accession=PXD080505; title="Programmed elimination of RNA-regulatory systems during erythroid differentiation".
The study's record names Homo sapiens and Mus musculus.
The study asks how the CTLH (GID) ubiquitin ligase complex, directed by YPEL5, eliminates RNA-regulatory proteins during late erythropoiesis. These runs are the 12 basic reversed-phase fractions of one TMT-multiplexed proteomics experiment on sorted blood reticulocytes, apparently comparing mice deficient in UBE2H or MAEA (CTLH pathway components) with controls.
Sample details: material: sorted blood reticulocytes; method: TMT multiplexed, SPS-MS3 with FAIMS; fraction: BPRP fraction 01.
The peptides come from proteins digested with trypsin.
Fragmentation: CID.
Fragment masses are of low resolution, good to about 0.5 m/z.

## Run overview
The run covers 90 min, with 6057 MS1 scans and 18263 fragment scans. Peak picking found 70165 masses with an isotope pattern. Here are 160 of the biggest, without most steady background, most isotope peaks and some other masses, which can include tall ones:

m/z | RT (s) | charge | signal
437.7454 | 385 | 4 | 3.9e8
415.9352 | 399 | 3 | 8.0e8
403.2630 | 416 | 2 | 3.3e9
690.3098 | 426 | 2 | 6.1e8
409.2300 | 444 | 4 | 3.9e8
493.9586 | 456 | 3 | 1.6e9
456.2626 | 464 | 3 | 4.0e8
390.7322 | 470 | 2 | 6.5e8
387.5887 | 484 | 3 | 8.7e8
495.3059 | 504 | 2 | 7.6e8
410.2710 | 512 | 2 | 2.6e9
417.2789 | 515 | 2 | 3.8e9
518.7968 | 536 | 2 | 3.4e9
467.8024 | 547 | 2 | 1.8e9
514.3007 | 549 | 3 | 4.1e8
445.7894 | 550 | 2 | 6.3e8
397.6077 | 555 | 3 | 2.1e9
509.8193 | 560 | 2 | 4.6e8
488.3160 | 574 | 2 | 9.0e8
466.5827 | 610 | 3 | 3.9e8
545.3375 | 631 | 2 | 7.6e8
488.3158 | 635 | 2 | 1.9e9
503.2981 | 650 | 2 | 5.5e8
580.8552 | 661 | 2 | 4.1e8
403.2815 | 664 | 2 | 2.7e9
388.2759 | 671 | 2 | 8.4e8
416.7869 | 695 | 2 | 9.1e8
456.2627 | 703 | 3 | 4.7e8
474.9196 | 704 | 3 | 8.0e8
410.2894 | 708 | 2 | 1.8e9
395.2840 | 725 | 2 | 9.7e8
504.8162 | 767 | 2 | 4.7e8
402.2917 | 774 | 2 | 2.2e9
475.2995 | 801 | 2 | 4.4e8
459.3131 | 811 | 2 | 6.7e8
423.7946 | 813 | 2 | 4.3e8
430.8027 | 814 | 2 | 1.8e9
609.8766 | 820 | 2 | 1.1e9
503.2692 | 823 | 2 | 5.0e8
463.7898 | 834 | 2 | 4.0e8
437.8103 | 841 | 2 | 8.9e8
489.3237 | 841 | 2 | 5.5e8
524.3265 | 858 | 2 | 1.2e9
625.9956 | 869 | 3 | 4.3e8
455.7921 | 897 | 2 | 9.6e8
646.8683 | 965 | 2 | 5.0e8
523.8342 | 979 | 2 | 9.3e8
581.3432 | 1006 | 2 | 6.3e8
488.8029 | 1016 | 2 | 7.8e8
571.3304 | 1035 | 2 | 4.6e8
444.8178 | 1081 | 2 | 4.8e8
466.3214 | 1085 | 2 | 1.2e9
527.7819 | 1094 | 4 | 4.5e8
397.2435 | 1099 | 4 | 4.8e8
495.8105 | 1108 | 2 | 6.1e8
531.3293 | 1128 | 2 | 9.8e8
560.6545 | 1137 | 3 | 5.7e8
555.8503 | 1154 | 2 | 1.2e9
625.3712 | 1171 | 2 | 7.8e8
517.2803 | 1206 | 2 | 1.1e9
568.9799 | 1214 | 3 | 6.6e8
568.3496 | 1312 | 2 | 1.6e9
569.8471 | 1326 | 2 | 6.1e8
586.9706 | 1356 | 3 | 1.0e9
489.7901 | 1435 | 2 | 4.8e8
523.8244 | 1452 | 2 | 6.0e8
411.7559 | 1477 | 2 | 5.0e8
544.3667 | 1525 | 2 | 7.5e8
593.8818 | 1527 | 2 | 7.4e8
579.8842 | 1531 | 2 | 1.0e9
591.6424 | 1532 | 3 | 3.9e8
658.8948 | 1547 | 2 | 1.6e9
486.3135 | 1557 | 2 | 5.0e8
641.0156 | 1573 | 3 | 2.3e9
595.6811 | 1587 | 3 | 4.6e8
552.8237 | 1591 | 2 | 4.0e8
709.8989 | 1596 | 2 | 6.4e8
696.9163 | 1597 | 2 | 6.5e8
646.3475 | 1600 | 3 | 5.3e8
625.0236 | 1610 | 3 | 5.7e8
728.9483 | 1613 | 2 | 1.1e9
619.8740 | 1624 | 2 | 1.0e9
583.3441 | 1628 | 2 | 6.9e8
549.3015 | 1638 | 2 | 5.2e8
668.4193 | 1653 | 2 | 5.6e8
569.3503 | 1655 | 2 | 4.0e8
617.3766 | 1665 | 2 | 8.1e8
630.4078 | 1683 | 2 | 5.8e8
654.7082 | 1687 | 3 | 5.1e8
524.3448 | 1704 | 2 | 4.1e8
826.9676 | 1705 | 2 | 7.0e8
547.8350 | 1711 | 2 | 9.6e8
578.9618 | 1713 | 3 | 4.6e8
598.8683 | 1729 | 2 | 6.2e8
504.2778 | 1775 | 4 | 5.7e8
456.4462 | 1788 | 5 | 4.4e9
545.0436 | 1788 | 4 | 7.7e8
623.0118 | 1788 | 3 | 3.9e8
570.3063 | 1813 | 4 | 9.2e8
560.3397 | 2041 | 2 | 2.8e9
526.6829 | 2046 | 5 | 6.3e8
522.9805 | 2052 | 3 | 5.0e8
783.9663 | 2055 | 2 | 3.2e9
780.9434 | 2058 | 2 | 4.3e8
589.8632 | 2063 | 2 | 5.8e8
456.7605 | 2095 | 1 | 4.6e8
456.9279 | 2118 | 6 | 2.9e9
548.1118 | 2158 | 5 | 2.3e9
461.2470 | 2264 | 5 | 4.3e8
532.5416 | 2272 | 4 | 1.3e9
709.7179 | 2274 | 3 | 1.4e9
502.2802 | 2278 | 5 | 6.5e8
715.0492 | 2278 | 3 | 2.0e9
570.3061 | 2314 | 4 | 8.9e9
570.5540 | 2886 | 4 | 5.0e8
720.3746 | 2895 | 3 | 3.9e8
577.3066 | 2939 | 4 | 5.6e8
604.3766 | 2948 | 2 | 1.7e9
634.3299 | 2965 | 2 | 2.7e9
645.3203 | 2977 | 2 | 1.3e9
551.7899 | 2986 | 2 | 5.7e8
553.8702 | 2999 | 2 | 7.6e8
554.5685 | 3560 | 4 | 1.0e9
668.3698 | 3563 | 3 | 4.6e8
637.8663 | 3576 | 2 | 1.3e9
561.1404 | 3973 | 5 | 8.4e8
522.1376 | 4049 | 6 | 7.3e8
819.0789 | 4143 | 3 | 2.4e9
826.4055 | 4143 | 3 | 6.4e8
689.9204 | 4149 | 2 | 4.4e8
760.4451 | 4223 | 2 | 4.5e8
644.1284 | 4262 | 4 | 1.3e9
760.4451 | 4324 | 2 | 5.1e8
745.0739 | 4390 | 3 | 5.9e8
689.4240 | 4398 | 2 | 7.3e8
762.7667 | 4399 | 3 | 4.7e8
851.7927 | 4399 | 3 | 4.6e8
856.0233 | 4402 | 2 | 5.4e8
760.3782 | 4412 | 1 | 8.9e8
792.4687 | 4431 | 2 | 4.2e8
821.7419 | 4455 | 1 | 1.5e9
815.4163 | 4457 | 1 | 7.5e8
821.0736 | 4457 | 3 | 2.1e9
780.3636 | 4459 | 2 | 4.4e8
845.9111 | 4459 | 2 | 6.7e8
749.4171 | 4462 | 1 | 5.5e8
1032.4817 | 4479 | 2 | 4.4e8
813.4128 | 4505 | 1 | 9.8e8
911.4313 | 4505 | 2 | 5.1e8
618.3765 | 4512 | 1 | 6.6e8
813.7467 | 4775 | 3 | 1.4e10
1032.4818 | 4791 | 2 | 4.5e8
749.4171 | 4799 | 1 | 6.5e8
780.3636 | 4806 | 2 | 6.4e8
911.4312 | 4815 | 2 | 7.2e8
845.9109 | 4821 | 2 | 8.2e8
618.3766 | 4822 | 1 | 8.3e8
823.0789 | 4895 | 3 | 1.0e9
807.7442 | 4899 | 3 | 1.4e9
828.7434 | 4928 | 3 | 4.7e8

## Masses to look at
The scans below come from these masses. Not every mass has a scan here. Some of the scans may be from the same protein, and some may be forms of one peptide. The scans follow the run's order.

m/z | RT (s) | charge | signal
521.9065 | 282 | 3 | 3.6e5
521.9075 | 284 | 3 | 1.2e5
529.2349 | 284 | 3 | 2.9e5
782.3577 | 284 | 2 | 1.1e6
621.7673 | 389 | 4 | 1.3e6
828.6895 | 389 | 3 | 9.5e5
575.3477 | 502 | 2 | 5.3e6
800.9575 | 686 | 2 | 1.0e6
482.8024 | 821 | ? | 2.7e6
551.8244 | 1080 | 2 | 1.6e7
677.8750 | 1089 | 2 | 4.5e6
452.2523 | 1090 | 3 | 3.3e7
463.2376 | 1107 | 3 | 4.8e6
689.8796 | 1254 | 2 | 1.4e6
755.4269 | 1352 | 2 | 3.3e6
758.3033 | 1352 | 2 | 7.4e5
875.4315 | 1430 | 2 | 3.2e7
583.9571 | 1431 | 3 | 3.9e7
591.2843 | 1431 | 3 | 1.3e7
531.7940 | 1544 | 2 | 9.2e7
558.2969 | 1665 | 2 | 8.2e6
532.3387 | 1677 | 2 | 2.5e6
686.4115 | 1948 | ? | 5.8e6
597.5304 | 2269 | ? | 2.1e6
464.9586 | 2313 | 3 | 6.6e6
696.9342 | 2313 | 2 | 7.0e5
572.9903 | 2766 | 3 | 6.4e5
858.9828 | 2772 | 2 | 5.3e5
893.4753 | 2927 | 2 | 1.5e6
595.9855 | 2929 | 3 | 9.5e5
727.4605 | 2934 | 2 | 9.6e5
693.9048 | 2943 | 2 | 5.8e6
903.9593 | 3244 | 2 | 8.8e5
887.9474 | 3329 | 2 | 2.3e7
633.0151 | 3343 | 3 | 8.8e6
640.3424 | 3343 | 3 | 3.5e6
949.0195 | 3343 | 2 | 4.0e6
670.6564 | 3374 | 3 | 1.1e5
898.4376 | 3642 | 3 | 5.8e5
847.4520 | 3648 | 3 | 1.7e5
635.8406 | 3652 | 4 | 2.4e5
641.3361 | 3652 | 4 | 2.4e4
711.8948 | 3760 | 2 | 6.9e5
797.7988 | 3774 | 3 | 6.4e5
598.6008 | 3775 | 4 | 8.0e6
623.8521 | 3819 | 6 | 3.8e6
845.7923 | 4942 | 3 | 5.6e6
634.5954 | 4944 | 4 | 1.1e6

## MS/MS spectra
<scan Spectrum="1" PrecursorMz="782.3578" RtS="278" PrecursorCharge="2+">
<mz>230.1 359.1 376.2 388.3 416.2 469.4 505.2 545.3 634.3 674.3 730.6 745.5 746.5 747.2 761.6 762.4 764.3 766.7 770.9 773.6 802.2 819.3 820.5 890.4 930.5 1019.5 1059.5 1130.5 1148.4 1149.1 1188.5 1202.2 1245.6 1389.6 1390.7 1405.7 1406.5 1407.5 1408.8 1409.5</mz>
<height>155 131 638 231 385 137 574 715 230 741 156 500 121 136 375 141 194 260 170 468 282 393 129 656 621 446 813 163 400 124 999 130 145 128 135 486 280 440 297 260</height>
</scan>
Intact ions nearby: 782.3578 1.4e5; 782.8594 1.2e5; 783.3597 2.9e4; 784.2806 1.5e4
Annotated peaks: 376.2 is y4 | 505.2 is y5 | 634.3 is y6 | 819.3 is y8 | 890.4 is y9 | 1019.5 is y10 | 1148.4 is y11 | 416.2 is b2 | 545.3 is b3 | 674.3 is b4 | 745.5 is b5 | 930.5 is b7 | 1059.5 is b8 | 1188.5 is b9 | 1245.6 is b10 | 1389.6 is b12 | 359.1 is y4-NH3 | 1130.5 is y11-H2O | 388.3 is a2 | 802.2 is b6 or y8-NH3 | 773.6 is precursor-H2O^2 | 746.5 is b5 M+1 | 1390.7 is b12 M+1
Assignment: (tmt)-GEEEAGQEEGGSR - 99%

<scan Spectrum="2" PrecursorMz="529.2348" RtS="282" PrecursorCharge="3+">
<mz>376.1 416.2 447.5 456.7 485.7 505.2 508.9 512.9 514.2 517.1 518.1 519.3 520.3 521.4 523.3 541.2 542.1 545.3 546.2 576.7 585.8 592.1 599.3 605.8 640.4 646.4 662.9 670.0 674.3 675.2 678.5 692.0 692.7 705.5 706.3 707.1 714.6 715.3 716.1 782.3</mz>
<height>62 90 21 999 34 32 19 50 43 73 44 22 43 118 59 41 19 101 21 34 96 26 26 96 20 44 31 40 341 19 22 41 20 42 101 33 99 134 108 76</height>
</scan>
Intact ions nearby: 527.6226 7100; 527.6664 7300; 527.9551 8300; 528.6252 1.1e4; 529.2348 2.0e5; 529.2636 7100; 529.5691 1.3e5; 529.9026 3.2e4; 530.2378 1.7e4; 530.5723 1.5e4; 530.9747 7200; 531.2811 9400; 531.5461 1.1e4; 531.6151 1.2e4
Annotated peaks: 376.1 is y4 | 505.2 is y5 | 456.7 is y9^2 | 521.4 is y10^2 | 585.8 is y11^2 | 416.2 is b2 | 545.3 is b3 | 674.3 is b4 | 605.8 is b9^2 | 706.3 is b12^2 | 546.2 is b3 M+1 | 675.2 is b4 M+1
Assignment: (tmt)-GEEEAGQEEGGSR + a sodium ion in place of a proton (+21.982 Da) (site open) - 40%

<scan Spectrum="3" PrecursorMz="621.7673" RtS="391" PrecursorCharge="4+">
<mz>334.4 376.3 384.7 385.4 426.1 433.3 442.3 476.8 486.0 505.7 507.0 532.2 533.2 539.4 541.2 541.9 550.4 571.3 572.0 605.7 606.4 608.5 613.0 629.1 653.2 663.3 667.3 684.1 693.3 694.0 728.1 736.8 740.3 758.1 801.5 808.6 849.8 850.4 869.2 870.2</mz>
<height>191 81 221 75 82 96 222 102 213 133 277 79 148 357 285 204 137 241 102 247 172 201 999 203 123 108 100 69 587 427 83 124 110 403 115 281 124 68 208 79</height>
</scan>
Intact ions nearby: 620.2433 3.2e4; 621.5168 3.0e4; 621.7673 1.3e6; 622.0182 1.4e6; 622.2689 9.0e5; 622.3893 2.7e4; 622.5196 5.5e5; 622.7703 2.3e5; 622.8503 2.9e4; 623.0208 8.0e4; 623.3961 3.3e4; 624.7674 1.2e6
Annotated peaks: 376.3 is y1 | 667.3 is y4 | 334.4 is y4^2 | 442.3 is y6^2 | 571.3 is y8^2 | 629.1 is y9^2 | 693.3 is y10^2 | 758.1 is y11^2 | 808.6 is y12^2 | 539.4 is y12^3 | 653.2 is b5 | 740.3 is b6 | 869.2 is b7 | 486.0 is b8^2 | 550.4 is b9^2 | 736.8 is b12^2 | 801.5 is b13^2 | 870.2 is b7 M+1
Assignment: HQEEESETEEDEEDTPGHK(tmt) - 99%

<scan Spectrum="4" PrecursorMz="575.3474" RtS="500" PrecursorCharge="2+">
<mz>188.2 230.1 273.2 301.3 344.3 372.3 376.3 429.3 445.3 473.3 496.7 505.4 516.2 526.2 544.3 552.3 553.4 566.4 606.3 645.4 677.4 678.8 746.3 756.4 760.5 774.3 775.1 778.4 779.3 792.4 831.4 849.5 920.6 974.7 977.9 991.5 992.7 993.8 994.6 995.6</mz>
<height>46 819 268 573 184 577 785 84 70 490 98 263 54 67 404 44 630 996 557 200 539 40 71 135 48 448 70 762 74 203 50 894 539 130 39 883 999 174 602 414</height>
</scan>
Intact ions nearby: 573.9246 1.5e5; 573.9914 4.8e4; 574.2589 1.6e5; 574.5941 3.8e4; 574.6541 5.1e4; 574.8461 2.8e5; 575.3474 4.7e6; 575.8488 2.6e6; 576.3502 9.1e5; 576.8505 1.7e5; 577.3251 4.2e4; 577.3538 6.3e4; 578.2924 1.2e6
Annotated peaks: 376.3 is y1 | 505.4 is y2 | 606.3 is y3 | 677.4 is y4 | 778.4 is y5 | 849.5 is y6 | 301.3 is b1 | 372.3 is b2 | 473.3 is b3 | 544.3 is b4 | 645.4 is b5 | 774.3 is b6 | 760.5 is y5-H2O | 831.4 is y6-H2O | 526.2 is b4-H2O | 756.4 is b6-H2O | 273.2 is a1 | 344.3 is a2 | 445.3 is a3 | 746.3 is a6 | 566.4 is precursor-H2O^2 | 779.3 is y5 M+1
Assignment: (tmt)-AATATEK(tmt) - 99%

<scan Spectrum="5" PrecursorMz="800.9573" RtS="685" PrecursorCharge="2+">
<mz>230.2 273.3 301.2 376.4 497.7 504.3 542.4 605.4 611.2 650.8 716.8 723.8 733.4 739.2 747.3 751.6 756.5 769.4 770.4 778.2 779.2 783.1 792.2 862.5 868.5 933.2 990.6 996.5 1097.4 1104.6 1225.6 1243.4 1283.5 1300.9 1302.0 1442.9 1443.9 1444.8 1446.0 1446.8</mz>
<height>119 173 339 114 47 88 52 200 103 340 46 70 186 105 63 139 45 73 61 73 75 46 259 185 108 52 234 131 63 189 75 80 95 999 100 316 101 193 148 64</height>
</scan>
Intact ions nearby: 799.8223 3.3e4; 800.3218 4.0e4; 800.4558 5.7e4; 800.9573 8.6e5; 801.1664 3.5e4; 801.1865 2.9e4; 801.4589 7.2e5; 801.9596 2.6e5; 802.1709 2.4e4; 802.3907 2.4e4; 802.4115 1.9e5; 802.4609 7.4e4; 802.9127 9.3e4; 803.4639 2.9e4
Annotated peaks: 376.4 is y1 | 504.3 is y2 | 605.4 is y3 | 733.4 is y4 | 862.5 is y5 | 990.6 is y7 | 1104.6 is y8 | 1300.9 is y10 | 650.8 is y10^2 | 301.2 is b1 | 611.2 is b4 | 868.5 is b7 | 996.5 is b8 | 1225.6 is b10 | 273.3 is a1 | 792.2 is precursor-H2O^2 | 1302.0 is y10 M+1
Assignment: (tmt)-APVNGAEQTQK(tmt) - 99%

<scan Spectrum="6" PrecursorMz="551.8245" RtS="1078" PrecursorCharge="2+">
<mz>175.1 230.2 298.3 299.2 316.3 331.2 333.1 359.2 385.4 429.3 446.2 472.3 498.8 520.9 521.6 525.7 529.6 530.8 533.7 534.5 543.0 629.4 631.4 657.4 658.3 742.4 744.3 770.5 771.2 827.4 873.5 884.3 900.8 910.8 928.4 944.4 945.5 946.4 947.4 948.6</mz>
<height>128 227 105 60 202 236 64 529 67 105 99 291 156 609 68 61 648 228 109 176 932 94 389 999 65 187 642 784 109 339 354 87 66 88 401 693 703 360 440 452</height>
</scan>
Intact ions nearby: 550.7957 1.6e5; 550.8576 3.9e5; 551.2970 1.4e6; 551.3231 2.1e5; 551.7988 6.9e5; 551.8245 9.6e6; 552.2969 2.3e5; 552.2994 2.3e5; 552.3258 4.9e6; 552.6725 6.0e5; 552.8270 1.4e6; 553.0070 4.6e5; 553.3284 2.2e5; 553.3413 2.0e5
Annotated peaks: 175.1 is y1 | 333.1 is y3 | 446.2 is y4 | 631.4 is y6 | 316.3 is y6^2 | 744.3 is y7 | 359.2 is b1 | 472.3 is b2 | 657.4 is b4 | 770.5 is b5 | 827.4 is b6 | 928.4 is b7 | 429.3 is y4-NH3 | 331.2 is a1 | 629.4 is a4 | 742.4 is a5 | 543.0 is precursor-H2O^2 | 658.3 is b4 M+1
Assignment: (tmt)-ELGQIGTR - 99%

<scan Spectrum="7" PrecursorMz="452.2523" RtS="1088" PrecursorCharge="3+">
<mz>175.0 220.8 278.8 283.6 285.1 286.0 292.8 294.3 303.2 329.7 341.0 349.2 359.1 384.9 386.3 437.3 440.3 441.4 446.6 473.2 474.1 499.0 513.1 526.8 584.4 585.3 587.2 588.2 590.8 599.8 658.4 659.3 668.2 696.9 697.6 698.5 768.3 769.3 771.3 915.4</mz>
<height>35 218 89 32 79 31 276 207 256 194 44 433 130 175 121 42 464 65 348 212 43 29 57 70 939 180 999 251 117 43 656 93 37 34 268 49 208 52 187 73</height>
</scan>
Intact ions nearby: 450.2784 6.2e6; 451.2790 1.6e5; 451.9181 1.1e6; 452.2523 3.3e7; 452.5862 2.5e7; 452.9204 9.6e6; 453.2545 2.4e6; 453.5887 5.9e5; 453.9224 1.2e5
Annotated peaks: 175.0 is y1 | 303.2 is y2 | 440.3 is y3 | 220.8 is y3^2 | 587.2 is y4 | 294.3 is y4^2 | 658.4 is y5 | 329.7 is y5^2 | 771.3 is y6 | 386.3 is y6^2 | 499.0 is y8^2 | 359.1 is b1 | 584.4 is b3 | 292.8 is b3^2 | 697.6 is b4 | 349.2 is b4^2 | 768.3 is b5 | 384.9 is b5^2 | 915.4 is b6 | 526.8 is b7^2 | 590.8 is b8^2 | 446.6 is precursor-H2O^3 | 441.4 is y3 M+1 | 585.3 is b3 M+1 | 588.2 is y4 M+1 | 659.3 is y5 M+1 | 698.5 is b4 M+1 | 769.3 is b5 M+1
Assignment: (tmt)-EPQLAFHQR - 99%

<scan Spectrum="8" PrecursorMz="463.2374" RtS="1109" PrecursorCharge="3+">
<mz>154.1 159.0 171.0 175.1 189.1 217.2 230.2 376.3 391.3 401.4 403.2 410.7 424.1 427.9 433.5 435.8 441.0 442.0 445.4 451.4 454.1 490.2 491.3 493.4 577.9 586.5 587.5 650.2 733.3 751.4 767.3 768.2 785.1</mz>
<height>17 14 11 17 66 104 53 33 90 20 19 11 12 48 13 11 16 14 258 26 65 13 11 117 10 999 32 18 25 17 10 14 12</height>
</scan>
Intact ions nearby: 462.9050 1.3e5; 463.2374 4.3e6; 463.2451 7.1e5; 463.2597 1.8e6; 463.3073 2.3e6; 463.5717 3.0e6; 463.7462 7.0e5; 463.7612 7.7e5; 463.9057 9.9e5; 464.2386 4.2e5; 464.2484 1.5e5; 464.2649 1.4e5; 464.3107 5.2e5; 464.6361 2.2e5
Annotated peaks: 376.3 is y1 | 427.9 is y5^2 | 493.4 is y6^2 | 586.5 is y7^2 | 391.3 is y7^3 | 217.2 is b2 | 189.1 is a2
Assignment: SEWMNHINK(tmt) - 99%

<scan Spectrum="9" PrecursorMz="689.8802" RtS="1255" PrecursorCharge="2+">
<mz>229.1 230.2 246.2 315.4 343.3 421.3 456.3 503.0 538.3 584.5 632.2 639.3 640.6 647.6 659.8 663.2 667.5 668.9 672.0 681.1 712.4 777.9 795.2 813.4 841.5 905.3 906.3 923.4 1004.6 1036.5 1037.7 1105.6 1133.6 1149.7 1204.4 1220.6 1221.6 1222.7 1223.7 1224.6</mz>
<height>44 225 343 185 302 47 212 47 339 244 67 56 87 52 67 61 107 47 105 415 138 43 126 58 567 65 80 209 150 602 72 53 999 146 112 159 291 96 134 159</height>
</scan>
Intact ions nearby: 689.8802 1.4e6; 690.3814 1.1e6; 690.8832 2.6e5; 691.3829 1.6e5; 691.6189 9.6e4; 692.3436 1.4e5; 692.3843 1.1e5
Annotated peaks: 246.2 is y2 | 538.3 is y4 | 795.2 is y6 | 923.4 is y7 | 1036.5 is y8 | 343.3 is b1 | 456.3 is b2 | 584.5 is b3 | 712.4 is b4 | 841.5 is b5 | 1004.6 is b6 | 1133.6 is b7 | 229.1 is y2-NH3 | 905.3 is y7-H2O | 315.4 is a1 | 1105.6 is a7 | 681.1 is precursor-H2O^2 | 1037.7 is y8 M+1
Assignment: (tmt)-IIQQEYEAR - 99%

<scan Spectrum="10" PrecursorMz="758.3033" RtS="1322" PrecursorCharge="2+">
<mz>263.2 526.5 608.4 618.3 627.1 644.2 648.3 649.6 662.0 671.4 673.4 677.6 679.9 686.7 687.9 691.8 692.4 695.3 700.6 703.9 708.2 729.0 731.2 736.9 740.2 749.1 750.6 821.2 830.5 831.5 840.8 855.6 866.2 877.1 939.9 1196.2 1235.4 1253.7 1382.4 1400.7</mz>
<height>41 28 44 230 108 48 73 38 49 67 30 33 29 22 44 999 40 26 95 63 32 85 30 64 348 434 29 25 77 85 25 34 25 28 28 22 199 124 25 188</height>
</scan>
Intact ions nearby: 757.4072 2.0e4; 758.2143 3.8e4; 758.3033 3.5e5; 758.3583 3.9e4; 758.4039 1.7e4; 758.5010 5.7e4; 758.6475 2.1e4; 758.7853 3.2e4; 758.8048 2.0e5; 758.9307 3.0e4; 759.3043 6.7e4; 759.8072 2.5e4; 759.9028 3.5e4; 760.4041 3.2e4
Annotated peaks: 263.2 is y2 | 695.3 is y6 | 1253.7 is b9 | 1400.7 is b10 | 1235.4 is b9-H2O | 749.1 is precursor-H2O^2
Assignment: (tmt)-EM(ox)AEDDDDSFP - 90%

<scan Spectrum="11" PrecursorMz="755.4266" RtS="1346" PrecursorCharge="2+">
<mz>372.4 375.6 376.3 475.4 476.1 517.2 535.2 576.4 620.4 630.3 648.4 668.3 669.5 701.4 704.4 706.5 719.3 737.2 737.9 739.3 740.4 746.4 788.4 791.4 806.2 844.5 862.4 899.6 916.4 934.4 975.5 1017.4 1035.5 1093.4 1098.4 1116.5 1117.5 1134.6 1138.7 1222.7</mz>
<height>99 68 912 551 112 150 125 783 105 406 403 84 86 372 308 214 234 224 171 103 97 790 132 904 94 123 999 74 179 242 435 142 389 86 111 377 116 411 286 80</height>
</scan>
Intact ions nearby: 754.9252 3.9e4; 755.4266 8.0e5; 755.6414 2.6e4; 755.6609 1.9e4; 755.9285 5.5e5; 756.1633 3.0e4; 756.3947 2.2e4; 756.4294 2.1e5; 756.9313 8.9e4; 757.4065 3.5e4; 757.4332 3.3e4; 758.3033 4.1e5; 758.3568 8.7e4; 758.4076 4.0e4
Annotated peaks: 376.3 is y1 | 475.4 is y2 | 576.4 is y3 | 704.4 is y4 | 791.4 is y5 | 862.4 is y6 | 975.5 is y7 | 1138.7 is y8 | 669.5 is y11^2 | 372.4 is b5 | 535.2 is b6 | 648.4 is b7 | 719.3 is b8 | 806.2 is b9 | 934.4 is b10 | 1035.5 is b11 | 1134.6 is b12 | 844.5 is y6-H2O | 517.2 is b6-H2O | 630.3 is b7-H2O | 788.4 is b9-H2O | 916.4 is b10-H2O | 1017.4 is b11-H2O | 1116.5 is b12-H2O | 746.4 is precursor-H2O^2 | 1117.5 is b12-H2O M+1
Assignment: ATAGAYIASQTVK(tmt) - 99%

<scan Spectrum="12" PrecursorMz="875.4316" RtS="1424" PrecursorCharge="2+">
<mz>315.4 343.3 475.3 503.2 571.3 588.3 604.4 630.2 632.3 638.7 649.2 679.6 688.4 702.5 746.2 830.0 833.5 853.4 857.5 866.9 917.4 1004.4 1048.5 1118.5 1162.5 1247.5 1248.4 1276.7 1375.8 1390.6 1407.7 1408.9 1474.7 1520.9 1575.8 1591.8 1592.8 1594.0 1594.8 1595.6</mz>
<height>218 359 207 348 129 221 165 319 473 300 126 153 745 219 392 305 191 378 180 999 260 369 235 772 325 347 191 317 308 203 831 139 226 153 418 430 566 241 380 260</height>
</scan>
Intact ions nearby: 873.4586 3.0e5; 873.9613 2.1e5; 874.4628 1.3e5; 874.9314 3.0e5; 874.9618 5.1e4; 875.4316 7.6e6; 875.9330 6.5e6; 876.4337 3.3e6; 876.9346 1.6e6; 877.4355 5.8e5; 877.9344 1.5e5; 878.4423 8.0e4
Annotated peaks: 588.3 is y5 | 702.5 is y6 | 833.5 is y7 | 1004.4 is y9 | 1118.5 is y10 | 1247.5 is y11 | 1407.7 is y12 | 343.3 is b1 | 503.2 is b2 | 632.3 is b3 | 746.2 is b4 | 917.4 is b6 | 1048.5 is b7 | 1162.5 is b8 | 1276.7 is b9 | 1375.8 is b10 | 1474.7 is b11 | 1575.8 is b12 | 571.3 is y5-NH3 | 1390.6 is y12-NH3 | 315.4 is a1 | 475.3 is a2 | 604.4 is a3 | 866.9 is precursor-H2O^2 | 1248.4 is y11 M+1
Assignment: (tmt)-LC(cam)ENGNMNNVVTR - 99%

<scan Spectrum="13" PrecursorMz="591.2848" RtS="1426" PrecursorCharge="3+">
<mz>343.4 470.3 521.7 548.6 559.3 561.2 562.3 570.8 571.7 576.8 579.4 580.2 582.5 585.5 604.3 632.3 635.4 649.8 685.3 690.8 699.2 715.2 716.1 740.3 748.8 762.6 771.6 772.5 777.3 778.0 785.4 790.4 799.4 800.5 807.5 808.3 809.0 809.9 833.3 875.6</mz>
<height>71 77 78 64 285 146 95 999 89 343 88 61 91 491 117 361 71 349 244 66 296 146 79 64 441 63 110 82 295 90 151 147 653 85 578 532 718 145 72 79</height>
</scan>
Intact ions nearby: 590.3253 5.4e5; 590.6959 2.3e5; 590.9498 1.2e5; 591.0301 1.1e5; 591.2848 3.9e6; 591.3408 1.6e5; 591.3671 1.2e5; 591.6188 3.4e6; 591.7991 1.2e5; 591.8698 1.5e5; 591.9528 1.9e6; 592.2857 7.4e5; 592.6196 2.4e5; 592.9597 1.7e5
Annotated peaks: 833.3 is y7 | 635.4 is y11^2 | 715.2 is y12^2 | 470.3 is b6^2 | 649.8 is b9^2 | 699.2 is b10^2 | 748.8 is b11^2 | 799.4 is b12^2 | 807.5 is b5-H2O | 790.4 is b12-H2O^2 | 585.5 is precursor-H2O^3
Assignment: (tmt)-LC(cam)ENGNMNNVVTR with a sodium ion in place of a proton (+21.982 Da) (unlocalised) - 40%

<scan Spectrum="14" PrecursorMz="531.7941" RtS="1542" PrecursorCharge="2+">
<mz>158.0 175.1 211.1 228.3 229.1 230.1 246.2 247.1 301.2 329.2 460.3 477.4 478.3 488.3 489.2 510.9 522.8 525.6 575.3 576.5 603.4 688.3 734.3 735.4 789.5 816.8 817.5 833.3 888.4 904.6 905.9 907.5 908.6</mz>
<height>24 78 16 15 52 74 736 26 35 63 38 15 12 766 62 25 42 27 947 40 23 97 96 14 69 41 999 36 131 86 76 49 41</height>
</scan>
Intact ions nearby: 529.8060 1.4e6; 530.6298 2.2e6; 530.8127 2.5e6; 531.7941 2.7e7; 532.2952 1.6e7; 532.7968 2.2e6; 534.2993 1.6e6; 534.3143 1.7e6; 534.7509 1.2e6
Annotated peaks: 175.1 is y1 | 246.2 is y2 | 488.3 is y4 | 603.4 is y5 | 734.3 is y6 | 329.2 is b1 | 460.3 is b2 | 575.3 is b3 | 688.3 is b4 | 817.5 is b5 | 888.4 is b6 | 158.0 is y1-NH3 | 229.1 is y2-NH3 | 301.2 is a1 | 789.5 is a5 | 522.8 is precursor-H2O^2 | 489.2 is y4 M+1 | 576.5 is b3 M+1 | 735.4 is y6 M+1
Assignment: (tmt)-VMDLEAR - 99%

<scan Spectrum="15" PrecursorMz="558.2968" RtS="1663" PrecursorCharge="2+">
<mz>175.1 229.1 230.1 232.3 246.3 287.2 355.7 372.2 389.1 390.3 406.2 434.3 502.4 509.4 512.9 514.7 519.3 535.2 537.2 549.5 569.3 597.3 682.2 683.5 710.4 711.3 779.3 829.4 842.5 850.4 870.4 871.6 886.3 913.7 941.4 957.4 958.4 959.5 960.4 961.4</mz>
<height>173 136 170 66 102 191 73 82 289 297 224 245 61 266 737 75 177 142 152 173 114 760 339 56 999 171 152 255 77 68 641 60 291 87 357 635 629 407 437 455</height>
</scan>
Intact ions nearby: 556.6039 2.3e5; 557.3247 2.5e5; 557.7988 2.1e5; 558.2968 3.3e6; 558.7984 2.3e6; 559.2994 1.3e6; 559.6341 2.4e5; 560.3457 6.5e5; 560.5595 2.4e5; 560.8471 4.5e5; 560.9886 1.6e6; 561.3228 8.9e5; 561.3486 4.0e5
Annotated peaks: 175.1 is y1 | 246.3 is y2 | 519.3 is y4 | 682.2 is y5 | 829.4 is y6 | 287.2 is b1 | 434.3 is b2 | 597.3 is b3 | 710.4 is b4 | 870.4 is b5 | 941.4 is b6 | 229.1 is y2-NH3 | 389.1 is y3-NH3 | 569.3 is a3 | 842.5 is a5 | 406.2 is a2 or y3 | 549.5 is precursor-H2O^2 | 711.3 is b4 M+1
Assignment: (tmt)-GFYIC(cam)AR - 99%

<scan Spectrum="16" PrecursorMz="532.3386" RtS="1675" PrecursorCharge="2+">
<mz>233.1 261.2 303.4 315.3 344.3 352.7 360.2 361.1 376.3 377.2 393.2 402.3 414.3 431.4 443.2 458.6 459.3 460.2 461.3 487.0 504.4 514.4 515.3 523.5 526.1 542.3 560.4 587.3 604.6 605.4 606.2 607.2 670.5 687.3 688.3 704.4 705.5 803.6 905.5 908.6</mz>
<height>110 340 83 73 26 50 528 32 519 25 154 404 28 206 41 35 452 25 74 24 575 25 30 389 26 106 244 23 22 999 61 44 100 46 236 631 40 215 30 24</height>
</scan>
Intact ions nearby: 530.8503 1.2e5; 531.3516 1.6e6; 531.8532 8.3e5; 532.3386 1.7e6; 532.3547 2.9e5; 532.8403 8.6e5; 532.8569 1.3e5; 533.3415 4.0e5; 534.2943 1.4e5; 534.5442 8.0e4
Annotated peaks: 376.3 is y1 | 504.4 is y2 | 605.4 is y3 | 704.4 is y4 | 352.7 is y4^2 | 803.6 is y5 | 402.3 is y5^2 | 261.2 is b2 | 360.2 is b3 | 459.3 is b4 | 560.4 is b5 | 688.3 is b6 | 587.3 is y3-H2O | 687.3 is y4-NH3 | 393.2 is y5-H2O^2 | 542.3 is b5-H2O | 670.5 is b6-H2O | 233.1 is a2 | 523.5 is precursor-H2O^2 | 361.1 is b3 M+1 | 377.2 is y1 M+1 | 460.2 is b4 M+1 | 606.2 is y3 M+1 | 705.5 is y4 M+1
Assignment: FLVVTQK(tmt) - 99%

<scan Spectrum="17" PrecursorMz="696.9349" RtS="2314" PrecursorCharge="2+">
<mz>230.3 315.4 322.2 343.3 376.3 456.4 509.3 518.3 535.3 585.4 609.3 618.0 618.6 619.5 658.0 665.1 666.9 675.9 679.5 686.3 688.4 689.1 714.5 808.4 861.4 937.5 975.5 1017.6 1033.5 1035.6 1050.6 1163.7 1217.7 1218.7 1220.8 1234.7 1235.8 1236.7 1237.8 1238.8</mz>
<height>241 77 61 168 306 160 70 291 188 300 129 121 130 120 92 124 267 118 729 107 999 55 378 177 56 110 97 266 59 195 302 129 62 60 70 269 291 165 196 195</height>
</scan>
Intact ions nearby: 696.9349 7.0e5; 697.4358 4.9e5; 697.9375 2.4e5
Annotated peaks: 376.3 is y1 | 679.5 is y3 | 808.4 is y4 | 937.5 is y5 | 1050.6 is y6 | 343.3 is b1 | 456.4 is b2 | 585.4 is b3 | 714.5 is b4 | 861.4 is b5 | 1017.6 is b6 | 509.3 is b6^2 | 1033.5 is y6-NH3 | 315.4 is a1 | 688.4 is precursor-H2O^2
Assignment: (tmt)-ILEEFRK(tmt) - 99%

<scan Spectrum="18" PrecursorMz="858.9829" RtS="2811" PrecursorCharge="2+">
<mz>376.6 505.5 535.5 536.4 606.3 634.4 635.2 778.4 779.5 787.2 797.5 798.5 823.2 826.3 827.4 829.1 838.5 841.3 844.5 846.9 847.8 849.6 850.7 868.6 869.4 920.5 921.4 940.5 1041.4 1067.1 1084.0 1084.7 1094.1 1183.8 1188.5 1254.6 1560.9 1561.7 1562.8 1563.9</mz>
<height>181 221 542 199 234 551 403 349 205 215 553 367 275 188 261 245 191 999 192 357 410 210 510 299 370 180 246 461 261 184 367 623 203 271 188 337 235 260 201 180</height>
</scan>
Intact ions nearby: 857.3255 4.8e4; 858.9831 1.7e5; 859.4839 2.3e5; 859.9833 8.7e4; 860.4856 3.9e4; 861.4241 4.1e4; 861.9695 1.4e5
Compared with scan 4, the neutral mass is about 567.27 Da heavier. The peaks in common include scan 4's y1, y2, y3, y5 and y6. Shifted by that mass: that scan's b1 to 868.6 (b6 here).
Annotated peaks: 376.6 is y1 | 505.5 is y2 | 606.3 is y3 | 778.4 is y5 | 849.6 is y6 | 920.5 is y7 | 535.5 is b3 | 634.4 is b4 | 797.5 is b5 | 868.6 is b6 | 921.4 is b7-H2O | 536.4 is b3 M+1 | 798.5 is b5 M+1
Assignment: (tmt)-SFAVYAATATEK(tmt) - 99%

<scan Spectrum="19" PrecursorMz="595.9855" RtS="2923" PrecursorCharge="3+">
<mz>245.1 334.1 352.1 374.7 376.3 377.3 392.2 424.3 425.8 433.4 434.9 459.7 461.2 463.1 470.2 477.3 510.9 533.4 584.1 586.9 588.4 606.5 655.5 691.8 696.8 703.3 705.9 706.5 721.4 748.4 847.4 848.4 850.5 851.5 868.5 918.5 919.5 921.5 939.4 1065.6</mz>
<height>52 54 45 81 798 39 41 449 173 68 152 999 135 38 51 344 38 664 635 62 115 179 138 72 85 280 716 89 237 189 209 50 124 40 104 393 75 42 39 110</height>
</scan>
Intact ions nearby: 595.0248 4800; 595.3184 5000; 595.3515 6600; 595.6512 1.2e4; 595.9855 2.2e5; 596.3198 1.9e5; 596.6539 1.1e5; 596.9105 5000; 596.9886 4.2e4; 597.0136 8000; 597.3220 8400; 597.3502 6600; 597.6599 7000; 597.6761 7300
Annotated peaks: 376.3 is y1 | 477.3 is y2 | 606.5 is y3 | 721.4 is y4 | 868.5 is y5 | 434.9 is y5^2 | 939.4 is y6 | 470.2 is y6^2 | 584.1 is y8^2 | 748.4 is b4 | 374.7 is b4^2 | 847.4 is b5 | 424.3 is b5^2 | 918.5 is b6 | 459.7 is b6^2 | 1065.6 is b7 | 533.4 is b7^2 | 655.5 is b9^2 | 705.9 is b10^2 | 588.4 is y3-H2O | 703.3 is y4-H2O | 850.5 is y5-H2O | 425.8 is y5-H2O^2 | 921.5 is y6-H2O | 461.2 is y6-H2O^2 | 510.9 is y7-H2O^2 | 696.8 is b10-H2O^2 | 377.3 is y1 M+1 | 848.4 is b5 M+1 | 919.5 is b6 M+1
Assignment: (tmt)-NFEQVAFDETK(tmt) - 99%

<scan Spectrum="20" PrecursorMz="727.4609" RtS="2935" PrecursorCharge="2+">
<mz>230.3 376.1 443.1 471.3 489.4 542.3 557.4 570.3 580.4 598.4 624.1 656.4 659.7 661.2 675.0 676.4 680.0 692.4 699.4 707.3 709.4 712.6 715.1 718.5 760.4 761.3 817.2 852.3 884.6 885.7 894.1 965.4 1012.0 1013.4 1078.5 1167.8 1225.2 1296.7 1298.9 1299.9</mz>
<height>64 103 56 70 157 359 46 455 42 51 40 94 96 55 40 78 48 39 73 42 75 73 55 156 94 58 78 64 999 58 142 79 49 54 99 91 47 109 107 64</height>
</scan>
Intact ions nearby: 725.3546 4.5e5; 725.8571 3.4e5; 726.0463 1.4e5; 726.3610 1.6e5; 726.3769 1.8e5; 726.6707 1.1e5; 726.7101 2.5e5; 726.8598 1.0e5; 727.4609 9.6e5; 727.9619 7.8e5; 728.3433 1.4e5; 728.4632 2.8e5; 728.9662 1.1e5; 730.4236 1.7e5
Annotated peaks: 376.1 is y1 | 489.4 is y2 | 659.7 is y4 | 884.6 is y6 | 1167.8 is y9 | 570.3 is b4 | 852.3 is b7 | 965.4 is b8 | 1078.5 is b9 | 542.3 is a4 | 718.5 is precursor-H2O^2 | 885.7 is y6 M+1
Assignment: (tmt)-GPSVPQGLLK(tmt) - 99%

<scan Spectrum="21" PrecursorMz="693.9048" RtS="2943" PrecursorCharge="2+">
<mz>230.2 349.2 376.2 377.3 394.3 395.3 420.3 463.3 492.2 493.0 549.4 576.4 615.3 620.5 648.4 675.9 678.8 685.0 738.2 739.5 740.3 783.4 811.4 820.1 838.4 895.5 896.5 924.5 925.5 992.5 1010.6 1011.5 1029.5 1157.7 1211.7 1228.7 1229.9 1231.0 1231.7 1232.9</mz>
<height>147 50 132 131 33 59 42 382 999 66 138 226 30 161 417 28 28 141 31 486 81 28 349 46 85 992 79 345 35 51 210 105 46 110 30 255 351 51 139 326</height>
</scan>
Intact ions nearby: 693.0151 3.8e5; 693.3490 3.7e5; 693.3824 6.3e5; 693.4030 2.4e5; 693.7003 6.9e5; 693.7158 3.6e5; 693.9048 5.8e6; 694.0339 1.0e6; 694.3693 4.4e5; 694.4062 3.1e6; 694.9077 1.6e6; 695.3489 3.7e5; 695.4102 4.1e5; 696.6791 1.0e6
Annotated peaks: 376.2 is y1 | 463.3 is y2 | 576.4 is y3 | 739.5 is y4 | 838.4 is y5 | 895.5 is y6 | 1010.6 is y7 | 492.2 is b2 | 549.4 is b3 | 648.4 is b4 | 811.4 is b5 | 924.5 is b6 | 1011.5 is b7 | 992.5 is y7-H2O | 349.2 is a1 | 783.4 is a5 | 685.0 is precursor-H2O^2 | 740.3 is y4 M+1 | 925.5 is b6 M+1
Assignment: (tmt)-FDGVYISK(tmt) - 99%

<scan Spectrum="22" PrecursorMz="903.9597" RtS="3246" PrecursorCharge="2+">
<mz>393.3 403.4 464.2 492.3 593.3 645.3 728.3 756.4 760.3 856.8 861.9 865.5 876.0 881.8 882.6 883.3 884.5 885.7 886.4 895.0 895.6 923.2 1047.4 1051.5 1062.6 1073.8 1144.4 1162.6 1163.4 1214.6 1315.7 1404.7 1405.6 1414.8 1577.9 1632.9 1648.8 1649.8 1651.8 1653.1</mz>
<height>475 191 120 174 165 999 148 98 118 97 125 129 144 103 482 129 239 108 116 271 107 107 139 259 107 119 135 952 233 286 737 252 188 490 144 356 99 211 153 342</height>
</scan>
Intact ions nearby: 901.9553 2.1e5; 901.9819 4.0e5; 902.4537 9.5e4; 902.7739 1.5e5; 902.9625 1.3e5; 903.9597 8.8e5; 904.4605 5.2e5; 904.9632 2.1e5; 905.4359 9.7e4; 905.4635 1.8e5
Annotated peaks: 403.4 is y3 | 645.3 is y5 | 760.3 is y6 | 1051.5 is y8 | 1214.6 is y9 | 1315.7 is y10 | 1414.8 is y11 | 393.3 is b1 | 492.3 is b2 | 593.3 is b3 | 756.4 is b4 | 884.5 is b5 | 1162.6 is b7 | 1404.7 is b9 | 1632.9 is b11 | 464.2 is a2 | 895.0 is precursor-H2O^2 | 885.7 is b5 M+1 | 1163.4 is b7 M+1 | 1405.6 is b9 M+1
Assignment: (tmt)-YVTYQYDLELDR - 99%

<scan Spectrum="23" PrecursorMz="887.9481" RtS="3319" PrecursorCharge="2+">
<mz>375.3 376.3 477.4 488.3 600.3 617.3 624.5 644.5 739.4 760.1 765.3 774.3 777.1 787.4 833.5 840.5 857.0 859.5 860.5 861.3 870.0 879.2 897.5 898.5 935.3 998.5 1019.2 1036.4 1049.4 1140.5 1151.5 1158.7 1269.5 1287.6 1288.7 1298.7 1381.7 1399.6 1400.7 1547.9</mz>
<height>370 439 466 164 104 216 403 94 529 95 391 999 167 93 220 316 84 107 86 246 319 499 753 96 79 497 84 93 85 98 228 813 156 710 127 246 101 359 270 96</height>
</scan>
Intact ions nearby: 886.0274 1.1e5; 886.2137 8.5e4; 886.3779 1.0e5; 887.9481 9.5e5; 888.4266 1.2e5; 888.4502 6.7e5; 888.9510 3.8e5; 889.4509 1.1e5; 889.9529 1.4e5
Annotated peaks: 376.3 is y1 | 477.4 is y2 | 624.5 is y3 | 739.4 is y4 | 840.5 is y5 | 897.5 is y6 | 998.5 is y7 | 1158.7 is y8 | 1287.6 is y9 | 644.5 is y9^2 | 1400.7 is y10 | 1547.9 is y11 | 774.3 is y11^2 | 375.3 is b3 | 488.3 is b4 | 617.3 is b5 | 935.3 is b8 | 1036.4 is b9 | 1151.5 is b10 | 1298.7 is b11 | 1399.6 is b12 | 1140.5 is y8-H2O | 1269.5 is y9-H2O | 600.3 is b5-NH3 | 861.3 is b7-NH3 | 1381.7 is b12-H2O | 879.2 is precursor-H2O^2 | 898.5 is y6 M+1 | 1288.7 is y9 M+1
Assignment: NIFIEC(cam)TGTDFTK(tmt) - 99%

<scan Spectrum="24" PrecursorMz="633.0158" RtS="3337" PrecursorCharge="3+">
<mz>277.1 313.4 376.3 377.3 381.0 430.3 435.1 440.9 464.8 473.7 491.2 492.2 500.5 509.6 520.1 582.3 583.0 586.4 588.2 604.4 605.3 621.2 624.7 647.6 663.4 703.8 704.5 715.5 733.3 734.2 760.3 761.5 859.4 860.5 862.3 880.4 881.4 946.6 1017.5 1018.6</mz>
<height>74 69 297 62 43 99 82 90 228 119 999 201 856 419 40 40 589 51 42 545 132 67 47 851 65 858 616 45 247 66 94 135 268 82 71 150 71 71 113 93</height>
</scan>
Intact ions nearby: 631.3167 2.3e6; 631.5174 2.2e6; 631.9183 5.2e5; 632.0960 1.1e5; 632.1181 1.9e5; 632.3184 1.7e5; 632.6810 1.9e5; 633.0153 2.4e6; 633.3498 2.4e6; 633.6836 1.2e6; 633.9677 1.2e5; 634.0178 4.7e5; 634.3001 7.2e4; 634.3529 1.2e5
Annotated peaks: 376.3 is y1 | 491.2 is y2 | 604.4 is y3 | 733.3 is y4 | 880.4 is y5 | 440.9 is y5^2 | 588.2 is b4 | 760.3 is b6 | 859.4 is b7 | 430.3 is b7^2 | 946.6 is b8 | 473.7 is b8^2 | 1017.5 is b9 | 509.6 is b9^2 | 583.0 is b10^2 | 647.6 is b11^2 | 703.8 is b12^2 | 761.5 is b13^2 | 586.4 is y3-H2O | 715.5 is y4-H2O | 464.8 is b8-H2O^2 | 500.5 is b9-H2O^2 | 377.3 is y1 M+1 | 492.2 is y2 M+1 | 605.3 is y3 M+1 | 734.2 is y4 M+1 | 860.5 is b7 M+1 | 881.4 is y5 M+1 | 1018.6 is b9 M+1
Assignment: (tmt)-ATGETAVSAFEIDK(tmt) - 99%

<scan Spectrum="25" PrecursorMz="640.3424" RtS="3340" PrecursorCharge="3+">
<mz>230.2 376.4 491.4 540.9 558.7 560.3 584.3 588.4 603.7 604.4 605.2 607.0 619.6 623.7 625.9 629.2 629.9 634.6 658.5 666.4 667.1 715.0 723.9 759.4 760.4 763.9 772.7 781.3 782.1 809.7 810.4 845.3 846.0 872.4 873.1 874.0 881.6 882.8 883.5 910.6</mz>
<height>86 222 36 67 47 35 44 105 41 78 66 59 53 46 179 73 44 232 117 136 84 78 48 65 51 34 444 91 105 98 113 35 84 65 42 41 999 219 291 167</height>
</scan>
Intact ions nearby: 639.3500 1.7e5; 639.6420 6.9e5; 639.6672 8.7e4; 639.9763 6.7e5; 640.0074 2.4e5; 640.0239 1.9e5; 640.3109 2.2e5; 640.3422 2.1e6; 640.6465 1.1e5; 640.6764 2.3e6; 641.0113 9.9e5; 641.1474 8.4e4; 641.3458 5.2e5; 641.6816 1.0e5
Annotated peaks: no assignments
Assignment: unknown

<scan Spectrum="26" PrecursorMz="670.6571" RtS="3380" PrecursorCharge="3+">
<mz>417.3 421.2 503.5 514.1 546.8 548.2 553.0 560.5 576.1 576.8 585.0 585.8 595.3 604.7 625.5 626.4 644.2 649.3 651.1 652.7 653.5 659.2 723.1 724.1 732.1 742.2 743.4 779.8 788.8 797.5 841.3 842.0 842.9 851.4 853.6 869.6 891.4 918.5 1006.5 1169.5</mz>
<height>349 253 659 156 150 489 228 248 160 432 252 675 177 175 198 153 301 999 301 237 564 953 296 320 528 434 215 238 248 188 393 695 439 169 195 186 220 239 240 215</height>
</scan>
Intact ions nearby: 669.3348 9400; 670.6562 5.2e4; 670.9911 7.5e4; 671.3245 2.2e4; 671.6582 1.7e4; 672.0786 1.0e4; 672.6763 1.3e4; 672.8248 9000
Annotated peaks: 417.3 is y3 | 548.2 is y4 | 649.3 is y5 | 891.4 is y7 | 1006.5 is y8 | 503.5 is y8^2 | 1169.5 is y9 | 585.8 is y9^2 | 595.3 is b6 | 742.2 is b7 | 841.3 is b8 | 421.2 is b8^2 | 560.5 is b10^2 | 732.1 is b13^2 | 797.5 is b14^2 | 918.5 is b16^2 | 723.1 is b13-H2O^2 | 743.4 is b7 M+1
Assignment: MHGGVLFVYDNQTMLER - 99%

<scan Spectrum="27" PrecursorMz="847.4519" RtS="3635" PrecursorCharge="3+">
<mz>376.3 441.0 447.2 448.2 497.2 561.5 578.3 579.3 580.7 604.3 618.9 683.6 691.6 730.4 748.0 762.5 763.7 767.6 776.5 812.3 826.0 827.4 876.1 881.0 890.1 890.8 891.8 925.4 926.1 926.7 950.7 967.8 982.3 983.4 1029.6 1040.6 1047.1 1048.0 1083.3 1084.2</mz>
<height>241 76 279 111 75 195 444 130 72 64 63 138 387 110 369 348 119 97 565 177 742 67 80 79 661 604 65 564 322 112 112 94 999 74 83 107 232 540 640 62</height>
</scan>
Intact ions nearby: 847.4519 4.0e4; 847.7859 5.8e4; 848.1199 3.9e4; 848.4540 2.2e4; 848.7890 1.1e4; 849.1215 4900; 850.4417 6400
Annotated peaks: 376.3 is y1 | 447.2 is y2 | 578.3 is y3 | 691.6 is y4 | 762.5 is y5 | 890.8 is y6 | 950.7 is y15^2 | 618.9 is b10^2 | 683.6 is b11^2 | 748.0 is b12^2 | 776.5 is b13^2 | 826.0 is b14^2 | 890.1 is b15^2 | 925.4 is b16^2 | 982.3 is b17^2 | 1048.0 is b18^2 | 1083.3 is b19^2 | 767.6 is b13-H2O^2 | 881.0 is b15-H2O^2 | 561.5 is b9^2 or y3-NH3 | 1029.6 is y17^2 or y8-NH3 | 448.2 is y2 M+1 | 579.3 is y3 M+1 | 763.7 is y5 M+1 | 891.8 is y6 M+1
Assignment: (tmt)-VGPSATHLEDEEGVQALMAK(tmt) - 99%

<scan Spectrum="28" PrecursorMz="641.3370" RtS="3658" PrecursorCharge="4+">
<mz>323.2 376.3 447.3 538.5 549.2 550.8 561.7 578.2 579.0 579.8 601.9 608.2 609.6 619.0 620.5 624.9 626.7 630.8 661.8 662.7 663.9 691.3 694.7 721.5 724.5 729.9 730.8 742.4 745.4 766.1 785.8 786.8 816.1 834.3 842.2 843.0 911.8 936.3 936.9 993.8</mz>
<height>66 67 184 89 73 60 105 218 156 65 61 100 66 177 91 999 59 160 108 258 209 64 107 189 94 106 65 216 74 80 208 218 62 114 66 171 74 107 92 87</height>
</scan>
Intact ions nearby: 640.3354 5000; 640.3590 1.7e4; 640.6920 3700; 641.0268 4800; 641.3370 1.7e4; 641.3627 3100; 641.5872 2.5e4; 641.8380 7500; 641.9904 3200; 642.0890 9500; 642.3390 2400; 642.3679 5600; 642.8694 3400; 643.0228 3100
Relative to scan 27, the neutral mass is about 21.99 Da heavier. The peaks in common include scan 27's b10^2, y1, y2, y3 and y4. Moved by the same mass, divided by the ion's charge: scan 27's b11^2 to 694.7, b16^2 to 936.3.
Annotated peaks: 376.3 is y1 | 447.3 is y2 | 578.2 is y3 | 691.3 is y4 | 721.5 is y11^2 | 785.8 is y12^2 | 742.4 is b6 | 561.7 is b9^2 | 619.0 is b10^2 | 694.7 is b11^2 | 936.3 is b16^2 | 624.9 is b16^3 | 724.5 is b6-H2O
Assignment: (tmt)-VGPSATHLEDEEGVQALMAK(tmt), carrying a sodium ion in place of a proton (+21.982 Da) at an undetermined site - 90%

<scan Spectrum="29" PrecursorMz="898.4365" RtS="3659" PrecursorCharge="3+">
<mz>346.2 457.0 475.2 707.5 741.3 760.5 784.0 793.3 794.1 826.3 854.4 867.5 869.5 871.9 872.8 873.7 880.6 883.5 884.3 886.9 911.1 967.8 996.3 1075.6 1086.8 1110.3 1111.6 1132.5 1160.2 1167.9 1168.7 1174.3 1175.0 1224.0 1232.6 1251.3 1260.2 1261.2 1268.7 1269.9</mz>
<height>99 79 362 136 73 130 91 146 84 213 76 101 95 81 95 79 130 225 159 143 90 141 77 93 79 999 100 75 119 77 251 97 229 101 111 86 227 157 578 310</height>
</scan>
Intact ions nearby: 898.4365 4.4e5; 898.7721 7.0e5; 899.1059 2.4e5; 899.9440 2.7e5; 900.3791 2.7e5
Annotated peaks: no assignments
Assignment: no peptide assigned

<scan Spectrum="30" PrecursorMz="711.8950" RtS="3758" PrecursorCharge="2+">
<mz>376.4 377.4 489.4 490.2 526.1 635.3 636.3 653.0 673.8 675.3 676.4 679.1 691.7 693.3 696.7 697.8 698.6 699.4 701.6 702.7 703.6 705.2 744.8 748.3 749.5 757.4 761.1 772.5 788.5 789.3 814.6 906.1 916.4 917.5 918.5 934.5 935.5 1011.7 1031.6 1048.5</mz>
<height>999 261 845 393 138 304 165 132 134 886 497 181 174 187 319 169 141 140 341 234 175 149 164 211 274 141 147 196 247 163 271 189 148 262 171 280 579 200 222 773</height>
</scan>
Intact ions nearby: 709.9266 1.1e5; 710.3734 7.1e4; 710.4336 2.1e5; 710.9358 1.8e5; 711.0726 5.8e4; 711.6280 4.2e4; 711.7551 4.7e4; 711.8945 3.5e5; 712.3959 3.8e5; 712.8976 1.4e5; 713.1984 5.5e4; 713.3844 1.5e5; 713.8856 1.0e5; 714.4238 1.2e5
Annotated peaks: 376.4 is y1 | 489.4 is y2 | 675.3 is y3 | 788.5 is y4 | 917.5 is y5 | 635.3 is b5 | 748.3 is b6 | 934.5 is b7 | 916.4 is b7-H2O | 377.4 is y1 M+1 | 636.3 is b5 M+1 | 676.4 is y3 M+1 | 918.5 is y5 M+1
Assignment: NVEYEIWLK(tmt) - 99%

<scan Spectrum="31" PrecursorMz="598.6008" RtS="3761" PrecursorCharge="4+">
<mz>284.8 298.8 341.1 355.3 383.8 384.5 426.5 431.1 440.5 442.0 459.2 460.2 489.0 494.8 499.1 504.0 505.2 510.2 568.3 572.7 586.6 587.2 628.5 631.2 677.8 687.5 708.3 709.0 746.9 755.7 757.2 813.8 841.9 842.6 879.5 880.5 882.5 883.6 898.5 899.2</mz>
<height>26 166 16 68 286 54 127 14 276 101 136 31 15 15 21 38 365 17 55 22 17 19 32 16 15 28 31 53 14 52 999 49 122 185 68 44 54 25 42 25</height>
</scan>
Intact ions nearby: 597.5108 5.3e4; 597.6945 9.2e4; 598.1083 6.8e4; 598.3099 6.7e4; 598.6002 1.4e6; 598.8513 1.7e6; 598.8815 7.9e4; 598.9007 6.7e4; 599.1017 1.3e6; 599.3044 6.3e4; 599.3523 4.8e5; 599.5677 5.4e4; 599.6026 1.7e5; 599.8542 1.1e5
Annotated peaks: 882.5 is y8 | 442.0 is y8^2 | 757.2 is y14^2 | 505.2 is y14^3 | 813.8 is y15^2 | 841.9 is y16^2 | 898.5 is y17^2 | 459.2 is b3 | 298.8 is b4^2 | 355.3 is b5^2 | 383.8 is b6^2 | 879.5 is b7 | 755.7 is b13^2 | 628.5 is b11-H2O^2 | 568.3 is a4 | 440.5 is b7^2 or y12^3 | 460.2 is b3 M+1 | 880.5 is b7 M+1 | 883.6 is y8 M+1
Assignment: (tmt)-SAAHIGLPPVTVHPGQALQLR - 90%

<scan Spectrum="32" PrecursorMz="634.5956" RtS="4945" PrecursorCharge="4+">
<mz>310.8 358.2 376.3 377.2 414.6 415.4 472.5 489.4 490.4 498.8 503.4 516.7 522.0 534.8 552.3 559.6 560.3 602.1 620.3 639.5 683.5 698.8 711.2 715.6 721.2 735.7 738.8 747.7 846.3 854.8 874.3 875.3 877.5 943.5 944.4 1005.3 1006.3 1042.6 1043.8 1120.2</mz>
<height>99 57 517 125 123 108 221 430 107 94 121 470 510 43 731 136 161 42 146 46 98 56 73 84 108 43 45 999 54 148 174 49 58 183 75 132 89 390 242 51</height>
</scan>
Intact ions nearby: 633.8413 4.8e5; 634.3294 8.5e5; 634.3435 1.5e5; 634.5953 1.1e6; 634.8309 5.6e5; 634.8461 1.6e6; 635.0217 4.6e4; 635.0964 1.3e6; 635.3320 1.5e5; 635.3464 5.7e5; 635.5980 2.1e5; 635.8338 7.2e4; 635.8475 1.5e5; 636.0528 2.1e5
Annotated peaks: 376.3 is y1 | 489.4 is y2 | 620.3 is y3 | 310.8 is y3^2 | 698.8 is y11^2 | 747.7 is y12^2 | 854.8 is y14^2 | 943.5 is b6 | 1042.6 is b7 | 522.0 is b7^2 | 377.2 is y1 M+1 | 490.4 is y2 M+1 | 944.4 is b6 M+1 | 1043.8 is b7 M+1
Assignment: (tmt)-IMQLLDVPPGEESGGYMIK(tmt) - 99%

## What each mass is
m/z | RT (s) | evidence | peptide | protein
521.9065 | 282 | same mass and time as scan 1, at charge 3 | (tmt)-GEEEAGQEEGGSR | Huwe1
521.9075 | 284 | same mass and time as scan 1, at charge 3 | (tmt)-GEEEAGQEEGGSR | Huwe1
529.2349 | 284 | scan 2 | (tmt)-GEEEAGQEEGGSR and a sodium ion in place of a proton (+21.982 Da), position not fixed by the fragments (only a guess) | Huwe1, if the peptide is right
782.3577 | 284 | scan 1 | (tmt)-GEEEAGQEEGGSR | Huwe1
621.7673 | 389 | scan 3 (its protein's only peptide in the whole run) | HQEEESETEEDEEDTPGHK(tmt) | FLG2 of Homo sapiens, a contaminant (rests on one peptide)
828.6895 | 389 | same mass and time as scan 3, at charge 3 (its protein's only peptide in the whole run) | HQEEESETEEDEEDTPGHK(tmt) | FLG2 of Homo sapiens, a contaminant (rests on one peptide)
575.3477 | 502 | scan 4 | (tmt)-AATATEK(tmt) | Plekhf2
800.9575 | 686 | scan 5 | (tmt)-APVNGAEQTQK(tmt) | Tjp1
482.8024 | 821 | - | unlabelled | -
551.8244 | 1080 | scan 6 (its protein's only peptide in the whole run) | (tmt)-ELGQIGTR | Aup1 (rests on one peptide)
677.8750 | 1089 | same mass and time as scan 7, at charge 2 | (tmt)-EPQLAFHQR | Psmd3
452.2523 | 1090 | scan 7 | (tmt)-EPQLAFHQR | Psmd3
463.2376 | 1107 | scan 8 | SEWMNHINK(tmt) | Plekhf2
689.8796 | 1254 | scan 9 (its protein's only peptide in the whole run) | (tmt)-IIQQEYEAR | Tbc1d12 (rests on one peptide)
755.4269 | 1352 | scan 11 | ATAGAYIASQTVK(tmt) | Psmb5
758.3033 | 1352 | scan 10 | (tmt)-EM(ox)AEDDDDSFP | Psmd3
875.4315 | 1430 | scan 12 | (tmt)-LC(cam)ENGNMNNVVTR | Usp15
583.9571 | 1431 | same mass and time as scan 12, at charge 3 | (tmt)-LC(cam)ENGNMNNVVTR | Usp15
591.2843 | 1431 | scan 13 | (tmt)-LC(cam)ENGNMNNVVTR plus a sodium ion in place of a proton (+21.982 Da), site not determined (only a guess) | Usp15, if the peptide is right
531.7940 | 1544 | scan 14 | (tmt)-VMDLEAR | Nhlrc2
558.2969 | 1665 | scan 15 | (tmt)-GFYIC(cam)AR | Fbxo9
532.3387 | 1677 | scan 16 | FLVVTQK(tmt) | Huwe1
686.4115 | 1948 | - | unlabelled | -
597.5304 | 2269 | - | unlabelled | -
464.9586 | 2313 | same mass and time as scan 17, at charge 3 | (tmt)-ILEEFRK(tmt) | Naa15
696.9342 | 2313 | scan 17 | (tmt)-ILEEFRK(tmt) | Naa15
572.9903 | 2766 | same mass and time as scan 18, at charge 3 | (tmt)-SFAVYAATATEK(tmt) | Plekhf2
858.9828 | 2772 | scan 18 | (tmt)-SFAVYAATATEK(tmt) | Plekhf2
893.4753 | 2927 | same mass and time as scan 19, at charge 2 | (tmt)-NFEQVAFDETK(tmt) | Pdia2
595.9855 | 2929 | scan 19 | (tmt)-NFEQVAFDETK(tmt) | Pdia2
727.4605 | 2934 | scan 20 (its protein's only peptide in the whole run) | (tmt)-GPSVPQGLLK(tmt) | Lrrc40 (rests on one peptide)
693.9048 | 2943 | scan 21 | (tmt)-FDGVYISK(tmt) | Fbxo9
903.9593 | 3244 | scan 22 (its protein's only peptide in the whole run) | (tmt)-YVTYQYDLELDR | Kbtbd2 (rests on one peptide)
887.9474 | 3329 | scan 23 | NIFIEC(cam)TGTDFTK(tmt) | Farsb
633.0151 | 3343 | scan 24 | (tmt)-ATGETAVSAFEIDK(tmt) | Fbxo9
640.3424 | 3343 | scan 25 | unlabelled | -
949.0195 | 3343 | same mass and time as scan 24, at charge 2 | (tmt)-ATGETAVSAFEIDK(tmt) | Fbxo9
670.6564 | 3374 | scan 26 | MHGGVLFVYDNQTMLER | Ampd3
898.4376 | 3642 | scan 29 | unlabelled | -
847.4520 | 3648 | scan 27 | (tmt)-VGPSATHLEDEEGVQALMAK(tmt) | Pdia2
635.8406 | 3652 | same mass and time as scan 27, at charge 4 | (tmt)-VGPSATHLEDEEGVQALMAK(tmt) | Pdia2
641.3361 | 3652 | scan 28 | (tmt)-VGPSATHLEDEEGVQALMAK(tmt) plus a sodium ion in place of a proton (+21.982 Da), site not determined | Pdia2
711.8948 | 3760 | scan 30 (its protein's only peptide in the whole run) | NVEYEIWLK(tmt) | Otud4 (rests on one peptide)
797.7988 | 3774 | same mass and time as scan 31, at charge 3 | (tmt)-SAAHIGLPPVTVHPGQALQLR | Nhlrc2
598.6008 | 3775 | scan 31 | (tmt)-SAAHIGLPPVTVHPGQALQLR | Nhlrc2
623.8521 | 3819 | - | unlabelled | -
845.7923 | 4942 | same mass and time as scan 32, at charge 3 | (tmt)-IMQLLDVPPGEESGGYMIK(tmt) | Farsb
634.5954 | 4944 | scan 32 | (tmt)-IMQLLDVPPGEESGGYMIK(tmt) | Farsb

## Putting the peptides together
- Scans 1 and 16: 2 peptides of E3 ubiquitin-protein ligase HUWE1 (Huwe1, Q7TMY8). These scans cover residues 1241-1247 and 1300-1312 of its 4377 residues. Scan 2 may belong here too.
- Scans 4, 8 and 18: 3 peptides of Pleckstrin homology domain-containing family F member 2 (Plekhf2, Q91WB4). These scans cover residues 108-128 of its 249 residues.
- Scans 7 and 10: 2 peptides of 26S proteasome non-ATPase regulatory subunit 3 (Psmd3, P14685). These scans cover residues 467-475 and 520-530 of its 530 residues.
- Scans 14 and 31: 2 peptides of NHL repeat-containing protein 2 (Nhlrc2, Q8BZW8). These scans cover residues 557-563 and 596-616 of its 725 residues.
- Scans 15, 21 and 24: 3 peptides of F-box only protein 9 (Fbxo9, Q8BK06). These scans cover residues 212-218, 256-263 and 403-416 of its 437 residues.
- Scans 19, 27 and 28: 2 peptides of Protein disulfide-isomerase A2 (Pdia2, D3Z6P0). These scans cover residues 154-173 and 400-410 of its 527 residues.
- Scans 23 and 32: 2 peptides of Phenylalanine--tRNA ligase beta subunit (Farsb, Q9WUA2). These scans cover residues 250-262 and 518-536 of its 589 residues.